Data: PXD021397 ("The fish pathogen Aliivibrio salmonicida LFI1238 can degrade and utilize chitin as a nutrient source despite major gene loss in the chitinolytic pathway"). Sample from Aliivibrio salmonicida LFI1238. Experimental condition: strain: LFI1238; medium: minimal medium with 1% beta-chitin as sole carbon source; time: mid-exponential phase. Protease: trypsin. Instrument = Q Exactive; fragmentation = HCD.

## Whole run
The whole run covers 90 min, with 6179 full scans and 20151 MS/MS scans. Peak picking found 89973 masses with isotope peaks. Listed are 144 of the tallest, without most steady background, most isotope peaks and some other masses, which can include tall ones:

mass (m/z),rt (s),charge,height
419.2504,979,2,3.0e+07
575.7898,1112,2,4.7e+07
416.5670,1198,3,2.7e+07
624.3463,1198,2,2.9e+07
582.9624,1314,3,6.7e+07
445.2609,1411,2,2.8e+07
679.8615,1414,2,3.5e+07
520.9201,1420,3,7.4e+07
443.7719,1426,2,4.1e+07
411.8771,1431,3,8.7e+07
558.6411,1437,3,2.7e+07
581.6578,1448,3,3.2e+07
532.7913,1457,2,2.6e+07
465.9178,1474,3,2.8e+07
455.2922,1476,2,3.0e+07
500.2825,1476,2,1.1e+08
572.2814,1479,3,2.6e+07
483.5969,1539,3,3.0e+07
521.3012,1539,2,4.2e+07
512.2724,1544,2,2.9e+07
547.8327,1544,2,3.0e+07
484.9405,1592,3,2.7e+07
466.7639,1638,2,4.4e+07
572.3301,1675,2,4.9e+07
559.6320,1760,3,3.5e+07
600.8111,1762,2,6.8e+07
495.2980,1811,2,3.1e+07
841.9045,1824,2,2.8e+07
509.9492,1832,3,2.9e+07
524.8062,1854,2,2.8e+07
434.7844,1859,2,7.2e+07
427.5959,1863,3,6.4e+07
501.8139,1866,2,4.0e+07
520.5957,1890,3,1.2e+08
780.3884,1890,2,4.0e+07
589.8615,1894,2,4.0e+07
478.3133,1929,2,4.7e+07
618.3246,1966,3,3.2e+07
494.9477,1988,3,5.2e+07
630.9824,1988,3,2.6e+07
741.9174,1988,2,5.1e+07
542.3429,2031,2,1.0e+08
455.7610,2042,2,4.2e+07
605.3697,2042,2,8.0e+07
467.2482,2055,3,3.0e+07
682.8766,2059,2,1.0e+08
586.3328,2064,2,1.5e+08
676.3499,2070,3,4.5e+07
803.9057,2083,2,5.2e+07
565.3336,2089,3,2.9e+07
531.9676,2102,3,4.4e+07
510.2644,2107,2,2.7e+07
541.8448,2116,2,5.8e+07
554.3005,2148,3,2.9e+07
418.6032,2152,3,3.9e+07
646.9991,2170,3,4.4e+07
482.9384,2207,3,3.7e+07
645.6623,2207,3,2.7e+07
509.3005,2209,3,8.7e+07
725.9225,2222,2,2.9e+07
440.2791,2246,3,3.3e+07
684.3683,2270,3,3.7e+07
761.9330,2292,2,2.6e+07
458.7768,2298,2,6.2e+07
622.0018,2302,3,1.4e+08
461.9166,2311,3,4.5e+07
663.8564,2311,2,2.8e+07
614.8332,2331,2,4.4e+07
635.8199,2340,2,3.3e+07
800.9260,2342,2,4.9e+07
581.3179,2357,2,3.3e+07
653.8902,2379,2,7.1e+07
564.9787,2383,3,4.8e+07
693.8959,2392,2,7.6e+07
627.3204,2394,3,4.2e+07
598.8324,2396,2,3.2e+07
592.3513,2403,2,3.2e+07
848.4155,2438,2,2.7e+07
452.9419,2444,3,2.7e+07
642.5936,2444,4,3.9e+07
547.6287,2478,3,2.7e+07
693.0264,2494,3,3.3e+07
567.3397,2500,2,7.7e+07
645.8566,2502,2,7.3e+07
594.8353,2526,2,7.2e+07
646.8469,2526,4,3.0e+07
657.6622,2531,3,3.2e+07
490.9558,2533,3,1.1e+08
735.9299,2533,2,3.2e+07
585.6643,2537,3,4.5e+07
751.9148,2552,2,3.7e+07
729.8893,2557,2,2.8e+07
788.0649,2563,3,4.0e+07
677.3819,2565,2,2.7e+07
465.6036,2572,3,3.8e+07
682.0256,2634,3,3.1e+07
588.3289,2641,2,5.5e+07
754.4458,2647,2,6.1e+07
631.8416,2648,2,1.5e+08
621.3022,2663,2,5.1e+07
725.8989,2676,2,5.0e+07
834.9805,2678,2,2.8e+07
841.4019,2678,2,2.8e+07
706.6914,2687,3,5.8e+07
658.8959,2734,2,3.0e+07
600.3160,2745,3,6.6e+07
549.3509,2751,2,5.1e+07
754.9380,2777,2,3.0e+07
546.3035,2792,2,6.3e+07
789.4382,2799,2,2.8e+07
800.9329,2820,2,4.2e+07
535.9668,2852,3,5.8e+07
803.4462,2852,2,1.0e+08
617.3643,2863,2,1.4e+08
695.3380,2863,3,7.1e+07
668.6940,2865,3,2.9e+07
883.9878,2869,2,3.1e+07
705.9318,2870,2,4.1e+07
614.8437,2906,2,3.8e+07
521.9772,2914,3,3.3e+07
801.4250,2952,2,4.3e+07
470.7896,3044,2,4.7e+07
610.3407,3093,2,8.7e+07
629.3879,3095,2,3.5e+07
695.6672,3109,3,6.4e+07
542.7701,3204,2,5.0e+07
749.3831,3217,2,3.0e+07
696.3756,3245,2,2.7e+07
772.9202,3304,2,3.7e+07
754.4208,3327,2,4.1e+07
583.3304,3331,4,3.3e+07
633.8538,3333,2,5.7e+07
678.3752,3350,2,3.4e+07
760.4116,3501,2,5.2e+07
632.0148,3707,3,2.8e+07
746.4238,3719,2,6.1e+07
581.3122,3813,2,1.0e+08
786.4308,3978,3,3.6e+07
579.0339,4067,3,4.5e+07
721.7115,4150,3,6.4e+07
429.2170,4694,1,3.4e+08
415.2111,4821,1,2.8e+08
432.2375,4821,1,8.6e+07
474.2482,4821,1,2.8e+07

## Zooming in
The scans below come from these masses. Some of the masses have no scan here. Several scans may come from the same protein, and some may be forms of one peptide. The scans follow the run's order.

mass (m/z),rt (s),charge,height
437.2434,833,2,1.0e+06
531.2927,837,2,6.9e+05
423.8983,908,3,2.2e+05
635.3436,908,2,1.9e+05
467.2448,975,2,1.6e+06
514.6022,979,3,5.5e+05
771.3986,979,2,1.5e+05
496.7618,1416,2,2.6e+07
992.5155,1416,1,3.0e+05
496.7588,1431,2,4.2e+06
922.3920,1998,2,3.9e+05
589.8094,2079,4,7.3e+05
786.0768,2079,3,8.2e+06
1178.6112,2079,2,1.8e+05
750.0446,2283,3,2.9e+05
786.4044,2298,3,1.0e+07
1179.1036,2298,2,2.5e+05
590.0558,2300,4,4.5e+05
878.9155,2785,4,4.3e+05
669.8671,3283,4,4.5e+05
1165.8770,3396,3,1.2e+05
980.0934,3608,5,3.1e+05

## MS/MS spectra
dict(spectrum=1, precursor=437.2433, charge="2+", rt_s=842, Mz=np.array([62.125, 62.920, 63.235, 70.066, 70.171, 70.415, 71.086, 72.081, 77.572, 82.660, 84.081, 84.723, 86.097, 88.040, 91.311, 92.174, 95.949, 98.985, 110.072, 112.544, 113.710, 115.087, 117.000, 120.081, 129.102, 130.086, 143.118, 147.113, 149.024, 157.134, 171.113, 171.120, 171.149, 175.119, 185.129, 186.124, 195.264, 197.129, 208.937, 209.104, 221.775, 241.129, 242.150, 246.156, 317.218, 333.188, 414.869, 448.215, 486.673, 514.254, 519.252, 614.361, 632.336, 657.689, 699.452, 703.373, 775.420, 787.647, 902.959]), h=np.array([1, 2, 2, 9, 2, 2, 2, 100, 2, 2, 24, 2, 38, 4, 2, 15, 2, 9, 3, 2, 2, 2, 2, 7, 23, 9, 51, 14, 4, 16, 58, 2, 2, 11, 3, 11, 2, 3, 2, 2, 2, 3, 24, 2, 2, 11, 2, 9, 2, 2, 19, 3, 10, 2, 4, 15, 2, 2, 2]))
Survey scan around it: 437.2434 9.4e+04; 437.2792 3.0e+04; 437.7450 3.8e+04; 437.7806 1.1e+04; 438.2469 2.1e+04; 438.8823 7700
Top candidate: VAALADSAR (firm)
Peak assignments:
72.081	Imm-V
171.113	b2
143.118	a2
86.097	Imm-L/I
242.150	b3
519.252	y5
157.134	int AL-CO
703.373	y7
333.188	y3
175.119	y1
632.336	y6
448.215	y4
88.040	Imm-D
185.129	int AL
246.156	y2

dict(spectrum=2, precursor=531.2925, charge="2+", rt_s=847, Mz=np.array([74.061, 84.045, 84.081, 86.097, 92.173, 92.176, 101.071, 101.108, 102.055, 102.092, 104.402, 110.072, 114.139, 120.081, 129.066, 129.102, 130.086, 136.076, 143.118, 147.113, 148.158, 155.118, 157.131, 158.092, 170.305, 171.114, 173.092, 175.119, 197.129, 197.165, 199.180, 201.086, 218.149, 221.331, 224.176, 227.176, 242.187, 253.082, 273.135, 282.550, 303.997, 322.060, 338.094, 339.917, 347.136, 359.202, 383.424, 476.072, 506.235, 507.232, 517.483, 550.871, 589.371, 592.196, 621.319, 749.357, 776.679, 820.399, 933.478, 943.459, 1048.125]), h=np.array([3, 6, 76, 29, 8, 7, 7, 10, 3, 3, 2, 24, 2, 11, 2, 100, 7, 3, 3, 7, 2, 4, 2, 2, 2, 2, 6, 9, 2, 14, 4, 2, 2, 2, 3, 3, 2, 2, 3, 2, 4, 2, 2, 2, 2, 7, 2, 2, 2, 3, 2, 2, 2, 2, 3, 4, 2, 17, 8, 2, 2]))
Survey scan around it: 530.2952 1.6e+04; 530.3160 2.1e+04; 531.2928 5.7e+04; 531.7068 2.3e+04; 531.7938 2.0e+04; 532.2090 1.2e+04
Top candidate: KIAELC[Carbamidomethyl]ATR (firm)
Peak assignments:
84.081	Imm-K-NH3
86.097	Imm-L/I
820.399	y7
101.108	a1
175.119	y1
933.478	y8
84.045	Imm-E-H2O
749.357	y6
102.055	Imm-E
74.061	Imm-T
224.176	b2-H2O
507.232	y4
242.187	b2
158.092	y1-NH3

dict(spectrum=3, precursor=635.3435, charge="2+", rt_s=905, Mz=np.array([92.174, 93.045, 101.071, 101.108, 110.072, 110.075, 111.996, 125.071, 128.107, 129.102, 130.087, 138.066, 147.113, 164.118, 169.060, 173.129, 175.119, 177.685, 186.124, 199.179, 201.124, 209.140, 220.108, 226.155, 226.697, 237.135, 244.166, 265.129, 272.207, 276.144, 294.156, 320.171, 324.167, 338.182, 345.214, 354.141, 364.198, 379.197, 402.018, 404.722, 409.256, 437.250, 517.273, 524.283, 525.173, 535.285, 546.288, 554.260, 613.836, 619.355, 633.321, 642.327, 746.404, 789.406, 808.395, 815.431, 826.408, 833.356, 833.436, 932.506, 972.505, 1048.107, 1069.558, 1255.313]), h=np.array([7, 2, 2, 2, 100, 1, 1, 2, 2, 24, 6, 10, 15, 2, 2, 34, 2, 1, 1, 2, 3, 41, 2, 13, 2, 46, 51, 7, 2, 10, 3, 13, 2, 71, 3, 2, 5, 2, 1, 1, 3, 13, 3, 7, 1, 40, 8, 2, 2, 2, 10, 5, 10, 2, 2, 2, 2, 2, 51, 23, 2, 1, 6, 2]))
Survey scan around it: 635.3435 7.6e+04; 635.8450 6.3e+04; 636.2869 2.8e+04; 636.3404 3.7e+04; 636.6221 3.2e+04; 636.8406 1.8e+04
Top candidate: TVHVSLSGGSTPK (firm)
Peak assignments:
110.072	Imm-H
338.182	b3
833.436	y9
244.166	y2
237.135	int VH
209.140	int VH-CO
535.285	y11^2
173.129	a2
129.102	y1-H2O
932.506	y10
147.113	y1
320.171	b3-H2O
226.155	y2-H2O
437.250	b4
746.404	y8
633.321	y7
546.288	y6
524.283	b5
130.087	y1-NH3
1069.558	y11
409.256	a4
201.124	b2
345.214	y3
619.355	b6-H2O
324.167	int HVS
815.431	y9-H2O
101.108	Imm-K

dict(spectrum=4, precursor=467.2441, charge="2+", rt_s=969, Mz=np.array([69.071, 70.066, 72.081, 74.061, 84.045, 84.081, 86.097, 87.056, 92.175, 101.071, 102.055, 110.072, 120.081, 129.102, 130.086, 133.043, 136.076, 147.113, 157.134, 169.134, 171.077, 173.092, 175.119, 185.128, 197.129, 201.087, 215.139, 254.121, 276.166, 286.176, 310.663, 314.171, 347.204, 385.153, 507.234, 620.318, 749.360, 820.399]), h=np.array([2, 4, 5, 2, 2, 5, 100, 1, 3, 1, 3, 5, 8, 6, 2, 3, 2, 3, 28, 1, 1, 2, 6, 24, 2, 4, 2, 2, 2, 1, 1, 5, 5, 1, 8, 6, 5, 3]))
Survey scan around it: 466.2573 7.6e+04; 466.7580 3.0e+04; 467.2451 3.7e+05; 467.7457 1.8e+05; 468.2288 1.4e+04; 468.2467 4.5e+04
Compared with scan 2, this peptide measures about 128.10 Da lighter. Recurring here: scan 2's y1, y4, y6 and y7.
Top candidate: IAELC[Carbamidomethyl]ATR (firm)
Peak assignments:
86.097	Imm-L/I
157.134	a2
185.128	b2
507.234	y4
620.318	y5
175.119	y1
347.204	y3
749.360	y6
314.171	b3
201.087	int AE
102.055	Imm-E
820.399	y7
133.043	Imm-C(cam)
173.092	int AT
276.166	y2
84.045	Imm-E-H2O
74.061	Imm-T
254.121	y4^2
286.176	a3
310.663	y5^2

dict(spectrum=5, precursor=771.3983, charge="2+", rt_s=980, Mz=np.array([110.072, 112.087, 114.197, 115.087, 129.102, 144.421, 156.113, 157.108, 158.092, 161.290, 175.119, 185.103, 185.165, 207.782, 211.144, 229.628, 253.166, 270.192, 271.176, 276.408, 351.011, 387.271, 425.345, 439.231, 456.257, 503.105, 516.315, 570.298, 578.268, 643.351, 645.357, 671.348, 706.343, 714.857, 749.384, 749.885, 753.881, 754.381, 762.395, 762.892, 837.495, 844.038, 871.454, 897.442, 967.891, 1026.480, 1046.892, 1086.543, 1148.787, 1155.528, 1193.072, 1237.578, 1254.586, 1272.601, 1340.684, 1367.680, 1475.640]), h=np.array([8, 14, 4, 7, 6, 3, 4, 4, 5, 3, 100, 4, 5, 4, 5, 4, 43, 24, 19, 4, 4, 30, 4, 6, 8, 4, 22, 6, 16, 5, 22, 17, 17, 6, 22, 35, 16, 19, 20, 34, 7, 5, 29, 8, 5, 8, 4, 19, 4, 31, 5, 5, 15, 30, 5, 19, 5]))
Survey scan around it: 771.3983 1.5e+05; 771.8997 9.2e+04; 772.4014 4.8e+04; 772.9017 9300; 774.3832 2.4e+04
Top candidate: IRGENTPEEEVIR (firm)
Peak assignments:
175.119	y1
253.166	b2-NH3
762.892	p-NH3^2
1155.528	b10
1272.601	y11
387.271	y3
871.454	y7
270.192	b2
645.357	y5
516.315	y4
762.395	p-H2O^2
271.176	y2-NH3
1367.680	b12
1086.543	y9
671.348	b6
706.343	y12-NH3^2
578.268	b10^2
1254.586	b11
112.087	Imm-R-NH3
897.442	b8
1026.480	b9
456.257	b4
439.231	b4-NH3
714.857	y12^2
570.298	b5
158.092	y1-NH3
1237.578	b11-NH3
643.351	a6
157.108	y1-H2O

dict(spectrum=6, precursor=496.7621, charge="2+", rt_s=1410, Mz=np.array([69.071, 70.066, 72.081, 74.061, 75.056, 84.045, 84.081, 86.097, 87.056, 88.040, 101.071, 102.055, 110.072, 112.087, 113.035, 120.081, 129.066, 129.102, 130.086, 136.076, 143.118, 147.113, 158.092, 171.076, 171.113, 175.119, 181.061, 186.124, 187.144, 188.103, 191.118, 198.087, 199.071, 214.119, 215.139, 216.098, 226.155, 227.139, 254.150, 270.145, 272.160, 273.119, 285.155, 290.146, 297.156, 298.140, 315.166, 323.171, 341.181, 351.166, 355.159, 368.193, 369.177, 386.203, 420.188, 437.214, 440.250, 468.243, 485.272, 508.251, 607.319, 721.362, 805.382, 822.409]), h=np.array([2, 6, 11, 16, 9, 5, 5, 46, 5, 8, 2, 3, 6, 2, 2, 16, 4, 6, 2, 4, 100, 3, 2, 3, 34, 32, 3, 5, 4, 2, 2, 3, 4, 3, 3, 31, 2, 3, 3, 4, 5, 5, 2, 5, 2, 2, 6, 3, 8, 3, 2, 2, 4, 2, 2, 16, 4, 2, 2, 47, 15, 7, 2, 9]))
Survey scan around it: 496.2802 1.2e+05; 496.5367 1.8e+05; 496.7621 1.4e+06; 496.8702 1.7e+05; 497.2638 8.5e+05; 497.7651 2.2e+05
Top candidate: GITNVAFDR (firm)
Peak assignments:
143.118	a2
508.251	y4
86.097	Imm-L/I
171.113	b2
175.119	y1
216.098	int TN
437.214	y3
120.081	Imm-F
74.061	Imm-T
607.319	y5
72.081	Imm-V
822.409	y7
88.040	Imm-D
721.362	y6
315.166	int TNV
290.146	y2
272.160	b3
87.056	Imm-N
186.124	int NV-CO
273.119	y2-NH3
187.144	int IT-CO
369.177	b4-NH3
198.087	int TN-H2O
254.150	b3-H2O
215.139	int IT
214.119	int NV
112.087	Imm-R-NH3
368.193	b4-H2O
158.092	y1-NH3
386.203	b4
297.156	int TNV-H2O
188.103	int TN-CO
485.272	b5
285.155	int NVA
420.188	y3-NH3
805.382	y7-NH3

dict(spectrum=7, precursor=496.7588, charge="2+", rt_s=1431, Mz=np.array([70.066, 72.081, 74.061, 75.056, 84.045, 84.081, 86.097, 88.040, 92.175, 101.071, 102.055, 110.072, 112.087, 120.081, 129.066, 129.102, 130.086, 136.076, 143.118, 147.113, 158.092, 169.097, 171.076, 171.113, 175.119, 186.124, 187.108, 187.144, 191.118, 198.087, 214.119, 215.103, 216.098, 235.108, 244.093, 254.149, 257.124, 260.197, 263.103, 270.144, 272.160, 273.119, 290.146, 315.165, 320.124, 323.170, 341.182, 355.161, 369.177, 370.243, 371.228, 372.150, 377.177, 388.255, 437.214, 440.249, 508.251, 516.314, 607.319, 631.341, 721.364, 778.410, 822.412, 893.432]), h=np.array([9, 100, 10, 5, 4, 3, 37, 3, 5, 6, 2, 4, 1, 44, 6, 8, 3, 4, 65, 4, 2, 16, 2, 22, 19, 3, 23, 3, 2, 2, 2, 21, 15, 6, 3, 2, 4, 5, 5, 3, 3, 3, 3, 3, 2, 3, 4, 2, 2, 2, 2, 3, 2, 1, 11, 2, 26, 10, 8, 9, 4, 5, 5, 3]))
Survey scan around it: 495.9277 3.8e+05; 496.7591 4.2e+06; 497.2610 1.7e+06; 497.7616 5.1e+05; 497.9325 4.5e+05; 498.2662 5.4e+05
Same precursor as scan 6 and at about the same time. Recurring here: that scan's b3, y1, y2, y3, y4, y5, y6 and y7.
Top candidate: GITNVAFDR (good)
Peak assignments:
72.081	Imm-V
143.118	a2
120.081	Imm-F
86.097	Imm-L/I
508.251	y4
171.113	b2
175.119	y1
216.098	int TN
437.214	y3
74.061	Imm-T
607.319	y5
235.108	int FD-CO
263.103	int FD
822.412	y7
721.364	y6
88.040	Imm-D
315.165	int TNV
273.119	y2-NH3
290.146	y2
186.124	int NV-CO
272.160	b3
158.092	y1-NH3
254.149	b3-H2O
214.119	int NV
198.087	int TN-H2O
369.177	b4-NH3
112.087	Imm-R-NH3

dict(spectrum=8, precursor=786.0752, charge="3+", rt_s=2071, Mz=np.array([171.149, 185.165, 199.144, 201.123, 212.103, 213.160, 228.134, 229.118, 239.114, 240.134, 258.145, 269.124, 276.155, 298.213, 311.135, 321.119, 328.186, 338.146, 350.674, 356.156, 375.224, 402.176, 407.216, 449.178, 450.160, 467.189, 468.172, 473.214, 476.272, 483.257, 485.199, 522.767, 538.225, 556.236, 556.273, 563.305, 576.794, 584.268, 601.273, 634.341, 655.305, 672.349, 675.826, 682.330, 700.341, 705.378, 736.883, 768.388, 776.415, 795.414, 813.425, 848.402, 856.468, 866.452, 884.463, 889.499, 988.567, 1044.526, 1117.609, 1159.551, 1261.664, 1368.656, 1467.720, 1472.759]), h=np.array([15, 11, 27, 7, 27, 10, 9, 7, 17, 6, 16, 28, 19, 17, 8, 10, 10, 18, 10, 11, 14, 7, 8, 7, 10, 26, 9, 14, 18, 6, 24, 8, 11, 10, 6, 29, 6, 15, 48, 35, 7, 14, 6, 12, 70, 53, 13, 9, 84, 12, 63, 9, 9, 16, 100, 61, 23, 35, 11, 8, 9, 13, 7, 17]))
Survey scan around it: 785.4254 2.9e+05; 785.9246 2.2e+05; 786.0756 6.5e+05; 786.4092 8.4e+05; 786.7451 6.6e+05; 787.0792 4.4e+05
Top candidate: HTYAQVIAPNGSEVIAAASTVEK (firm)
Peak assignments:
884.463	b8
776.415	y8
700.341	b6
813.425	b7
889.499	y9
705.378	y7
601.273	b5
634.341	y6
563.305	y5
269.124	int PNG
212.103	int PN
485.199	int PNGSE
988.567	y10
276.155	y2
476.272	y4
239.114	b2
1472.759	y15
258.145	y2-H2O
866.452	b8-H2O
584.268	int PNGSEV
375.224	y3
672.349	a6
473.214	b4
1368.656	b13
736.883	y15^2
682.330	b6-H2O
795.414	b7-H2O
356.156	int PNGS
185.165	int VI-CO
1117.609	y11
213.160	int VI
350.674	b6^2
1261.664	y13
856.468	a8
228.134	int QV
407.216	b7^2
1467.720	b14
402.176	b3
229.118	int EV
201.123	int TV
675.826	b13-H2O^2
576.794	b11^2
Probable co-eluting peptide: VVVLDPVGC[Carbamidomethyl]GASQLR (2+, m/z 785.42): b2 199.144, b3 298.213, y8 848.402, y10 1044.526, y11 1159.551

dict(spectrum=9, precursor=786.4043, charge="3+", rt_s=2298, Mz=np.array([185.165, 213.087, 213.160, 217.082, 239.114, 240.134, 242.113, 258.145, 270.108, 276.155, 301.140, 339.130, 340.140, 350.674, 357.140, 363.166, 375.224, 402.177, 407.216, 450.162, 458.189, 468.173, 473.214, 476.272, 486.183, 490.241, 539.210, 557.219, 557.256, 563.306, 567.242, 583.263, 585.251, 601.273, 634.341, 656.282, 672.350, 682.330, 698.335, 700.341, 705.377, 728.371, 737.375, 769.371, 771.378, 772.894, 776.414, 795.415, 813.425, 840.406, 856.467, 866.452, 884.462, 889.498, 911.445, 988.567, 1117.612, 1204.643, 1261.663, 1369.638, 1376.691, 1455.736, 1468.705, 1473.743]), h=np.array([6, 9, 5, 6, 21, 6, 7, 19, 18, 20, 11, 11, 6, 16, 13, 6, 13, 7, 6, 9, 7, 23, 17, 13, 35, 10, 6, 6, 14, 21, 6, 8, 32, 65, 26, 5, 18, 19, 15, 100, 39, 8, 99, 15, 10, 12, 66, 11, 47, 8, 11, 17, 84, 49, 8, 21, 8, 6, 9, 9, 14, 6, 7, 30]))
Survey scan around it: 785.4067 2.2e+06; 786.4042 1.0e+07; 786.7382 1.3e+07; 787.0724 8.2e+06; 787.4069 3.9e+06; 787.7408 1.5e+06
Relative to scan 8, this peptide measures about 0.99 Da heavier. Shared peaks include that scan's y5, y6, y7, y8, y9, y10, y11 and y13. Shifted by that mass, divided by the ion's charge: scan 8's b13 to 1369.638, b14 to 1468.705, y15 to 1473.743, y15^2 to 737.375.
Top candidate: HTYAQVIAPN[Deamidated]GSEVIAAASTVEK (firm)
Peak assignments:
700.341	b6
737.375	y15^2
884.462	b8
776.414	y8
601.273	b5
889.498	y9
813.425	b7
705.377	y7
486.183	int PN[Deamidated]GSE
585.251	int PN[Deamidated]GSEV
1473.743	y15
634.341	y6
239.114	b2
563.306	y5
988.567	y10
276.155	y2
258.145	y2-H2O
682.330	b6-H2O
672.350	a6
270.108	int PN[Deamidated]G
473.214	b4
866.452	b8-H2O
350.674	b6^2
1376.691	y14
357.140	int PN[Deamidated]GS
375.224	y3
476.272	y4
772.894	y16^2
301.140	b5^2
856.467	a8
795.415	b7-H2O
1261.663	y13
213.087	int PN[Deamidated]
1369.638	b13
583.263	b5-H2O
728.371	y15-H2O^2
1117.612	y11
402.177	b3
1468.705	b14
1204.643	y12
1455.736	y15-H2O
407.216	b7^2
185.165	int VI-CO
363.166	int YAQ
217.082	int SE
213.160	int VI

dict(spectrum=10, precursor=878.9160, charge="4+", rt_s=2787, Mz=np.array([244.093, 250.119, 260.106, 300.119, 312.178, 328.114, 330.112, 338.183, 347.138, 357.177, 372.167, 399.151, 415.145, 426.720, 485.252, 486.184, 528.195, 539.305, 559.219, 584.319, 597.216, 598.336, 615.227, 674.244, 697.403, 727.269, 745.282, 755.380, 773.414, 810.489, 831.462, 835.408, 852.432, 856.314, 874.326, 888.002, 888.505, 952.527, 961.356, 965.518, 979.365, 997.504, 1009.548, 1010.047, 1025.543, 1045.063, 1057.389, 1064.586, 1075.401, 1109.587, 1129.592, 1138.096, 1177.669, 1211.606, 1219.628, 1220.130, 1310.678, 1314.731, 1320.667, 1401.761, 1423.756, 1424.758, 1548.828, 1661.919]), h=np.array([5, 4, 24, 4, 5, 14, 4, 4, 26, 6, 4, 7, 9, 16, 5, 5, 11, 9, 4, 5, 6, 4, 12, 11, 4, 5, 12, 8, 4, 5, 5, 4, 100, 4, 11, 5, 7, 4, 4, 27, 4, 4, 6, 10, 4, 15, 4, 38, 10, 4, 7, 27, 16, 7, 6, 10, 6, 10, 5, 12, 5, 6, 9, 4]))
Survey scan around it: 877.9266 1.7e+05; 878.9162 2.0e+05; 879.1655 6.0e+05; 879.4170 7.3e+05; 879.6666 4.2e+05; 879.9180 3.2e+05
Top candidate: C[Carbamidomethyl]VSPDDAESNYGEANELLFSHIVIPSENIHR (firm)
Peak assignments:
852.432	y7
1064.586	y9
1138.096	y20^2
965.518	y8
347.138	b3
260.106	b2
426.720	y7^2
1177.669	y10
1045.063	y18^2
328.114	int PDD
615.227	int PDDAES
745.282	b7
1401.761	y12
674.244	b6
874.326	b8
528.195	int PDDAE
1010.047	y17^2 iso1
1314.731	y11
1220.130	y21^2 iso1
1075.401	b10
1548.828	y13
539.305	y4
415.145	int SPDD
755.380	y6
888.505	y15^2 iso1
399.151	int PDDA
1129.592	y20-NH3^2
1009.548	y17^2
1219.628	y21^2
357.177	int NEL
831.462	y14^2
244.093	int NE
727.269	b7-H2O
312.178	y2
888.002	y15^2
485.252	int LFSH
1661.919	y14
835.408	y7-NH3
856.314	b8-H2O
1109.587	y19^2
559.219	b5
1057.389	b10-H2O
952.527	y16^2
961.356	b9
300.119	int SPD
372.167	int FSH
338.183	int SHI

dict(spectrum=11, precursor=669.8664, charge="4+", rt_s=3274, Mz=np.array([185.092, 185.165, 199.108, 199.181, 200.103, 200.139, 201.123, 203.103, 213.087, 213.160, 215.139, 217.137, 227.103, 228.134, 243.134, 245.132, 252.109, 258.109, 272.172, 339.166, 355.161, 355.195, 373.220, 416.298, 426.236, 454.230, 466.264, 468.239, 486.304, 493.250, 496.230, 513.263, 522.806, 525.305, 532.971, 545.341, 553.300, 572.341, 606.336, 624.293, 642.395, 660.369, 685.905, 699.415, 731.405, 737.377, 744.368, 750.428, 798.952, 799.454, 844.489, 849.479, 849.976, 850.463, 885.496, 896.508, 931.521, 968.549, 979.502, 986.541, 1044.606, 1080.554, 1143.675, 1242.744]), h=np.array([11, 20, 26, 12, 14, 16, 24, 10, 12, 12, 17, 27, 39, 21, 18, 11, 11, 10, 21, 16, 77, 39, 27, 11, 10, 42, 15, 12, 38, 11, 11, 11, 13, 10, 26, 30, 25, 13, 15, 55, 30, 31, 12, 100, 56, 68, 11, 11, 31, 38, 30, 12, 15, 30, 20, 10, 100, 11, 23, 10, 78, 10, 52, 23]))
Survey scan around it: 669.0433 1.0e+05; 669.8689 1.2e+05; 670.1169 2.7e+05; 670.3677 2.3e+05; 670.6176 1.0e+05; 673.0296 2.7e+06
Top candidate: MINHQILETPEQVVISLADELKR (firm)
Peak assignments:
931.521	y8
1044.606	y9
355.161	int PEQ
737.377	b6
731.405	y6
624.293	b5
1143.675	y10
454.230	int PEQV
227.103	int PE
799.454	y14^2 iso1
798.952	y14^2
660.369	y5
850.463	b7
545.341	y4
844.489	y7
217.137	a2
532.971	y14^3
199.108	int TP
553.300	int PEQVV
201.123	int IS
1242.744	y11
979.502	b8
228.134	int IN
185.165	int VI-CO
243.134	int LE
215.139	int LE-CO
200.139	y3-NH3^2
849.976	y15^2 iso1
466.264	y8^2
572.341	y10^2
522.806	y9^2
213.160	int VI
685.905	y12^2
849.479	y15^2
468.239	a4
496.230	b4
416.298	y3
493.250	int INHQ
252.109	int NH
750.428	y13^2
245.132	b2
1080.554	b9
258.109	int EQ

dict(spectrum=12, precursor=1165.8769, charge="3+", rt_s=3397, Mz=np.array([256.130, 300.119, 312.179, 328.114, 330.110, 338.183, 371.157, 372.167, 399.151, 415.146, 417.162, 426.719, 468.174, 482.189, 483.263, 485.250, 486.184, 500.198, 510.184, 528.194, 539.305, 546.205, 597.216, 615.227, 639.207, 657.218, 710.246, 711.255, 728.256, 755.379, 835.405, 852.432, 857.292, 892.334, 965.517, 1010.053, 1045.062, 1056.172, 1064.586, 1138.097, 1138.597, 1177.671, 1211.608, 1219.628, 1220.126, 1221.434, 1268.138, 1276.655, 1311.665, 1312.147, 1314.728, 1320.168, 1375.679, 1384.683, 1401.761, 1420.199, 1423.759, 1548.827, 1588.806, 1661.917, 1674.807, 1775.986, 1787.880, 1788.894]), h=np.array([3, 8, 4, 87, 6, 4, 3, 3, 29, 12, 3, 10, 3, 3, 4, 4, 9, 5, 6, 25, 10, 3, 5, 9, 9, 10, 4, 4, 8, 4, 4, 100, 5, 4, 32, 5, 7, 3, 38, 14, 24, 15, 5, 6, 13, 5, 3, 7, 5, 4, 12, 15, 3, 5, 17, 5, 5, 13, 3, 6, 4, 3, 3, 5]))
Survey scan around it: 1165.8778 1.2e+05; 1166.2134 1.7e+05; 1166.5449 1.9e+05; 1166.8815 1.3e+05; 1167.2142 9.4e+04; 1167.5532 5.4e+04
Relative to scan 10, this peptide measures about 17.03 Da lighter. Shared peaks include scan 10's y10, y11, y12, y13, y14, y18^2, y20^2 and y21^2. Moved by the same mass: that scan's b3 to 330.110, b6 to 657.218, b7 to 728.256, b8 to 857.292.
Top candidate: C[Pyro-carbamidomethyl]VSPDDAESNYGEANELLFSHIVIPSENIHR (fair)
Peak assignments:
852.432	y7
328.114	int PDD
1064.586	y9
965.517	y8
399.151	int PDDA
528.194	int PDDAE
1138.597	y20^2 iso1
1401.761	y12
1177.671	y10
1320.168	y23^2
1138.097	y20^2
1548.827	y13
1220.126	y21^2 iso1
1314.728	y11
415.146	int SPDD
657.218	b6
426.719	y7^2
539.305	y4
615.227	int PDDAES
639.207	b6-H2O
300.119	int SPD
728.256	b7
1276.655	y22^2
1045.062	y18^2
1661.917	y14
1219.628	y21^2
330.110	b3
1221.434	b11
857.292	b8
1384.683	y24^2
1420.199	y25^2
338.183	int SHI
755.379	y6
835.405	y7-NH3
710.246	b7-H2O
483.263	y8^2
312.179	y2
485.250	int LFSH
1056.172	y28^3
1375.679	y24-H2O^2
372.167	int FSH
1268.138	y22-NH3^2

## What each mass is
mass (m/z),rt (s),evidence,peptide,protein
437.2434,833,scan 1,VAALADSAR,rplR
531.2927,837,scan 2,KIAELC[Carbamidomethyl]ATR,rplR
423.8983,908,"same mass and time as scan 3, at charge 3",TVHVSLSGGSTPK,pgl
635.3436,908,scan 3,TVHVSLSGGSTPK,pgl
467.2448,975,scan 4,IAELC[Carbamidomethyl]ATR,rplR
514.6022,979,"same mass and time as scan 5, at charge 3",IRGENTPEEEVIR,pgl
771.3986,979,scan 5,IRGENTPEEEVIR,pgl
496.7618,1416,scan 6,GITNVAFDR,rplR
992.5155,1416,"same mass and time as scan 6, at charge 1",GITNVAFDR,rplR
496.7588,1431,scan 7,GITNVAFDR,rplR
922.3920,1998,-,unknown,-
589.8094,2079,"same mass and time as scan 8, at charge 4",HTYAQVIAPNGSEVIAAASTVEK,rplR
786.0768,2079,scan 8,HTYAQVIAPNGSEVIAAASTVEK,rplR
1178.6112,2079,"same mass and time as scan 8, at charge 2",HTYAQVIAPNGSEVIAAASTVEK,rplR
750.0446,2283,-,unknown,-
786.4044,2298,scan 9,HTYAQVIAPN[Deamidated]GSEVIAAASTVEK,rplR
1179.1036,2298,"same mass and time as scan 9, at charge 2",HTYAQVIAPN[Deamidated]GSEVIAAASTVEK,rplR
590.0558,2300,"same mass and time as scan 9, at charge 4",HTYAQVIAPN[Deamidated]GSEVIAAASTVEK,rplR
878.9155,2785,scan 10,C[Carbamidomethyl]VSPDDAESNYGEANELLFSHIVIPSENIHR,pgl
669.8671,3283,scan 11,MINHQILETPEQVVISLADELKR,pgl
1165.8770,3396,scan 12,C[Pyro-carbamidomethyl]VSPDDAESNYGEANELLFSHIVIPSENIHR (uncertain),"pgl, if the peptide is right"
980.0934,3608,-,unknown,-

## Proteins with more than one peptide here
- Scans 1, 2, 4, 6, 7, 8 and 9: 5 peptides of Large ribosomal subunit protein uL18 (rplR, B6EPU1). These scans cover residues 17-25, 34-56, 86-94 and 103-111 of its 117 residues.
- Scans 3, 5, 10 and 11: 4 peptides of 6-phosphogluconolactonase (pgl, B6ERV6). These scans cover residues 1-23, 30-42 and 71-114 of its 240 residues. Scan 12 may belong here too.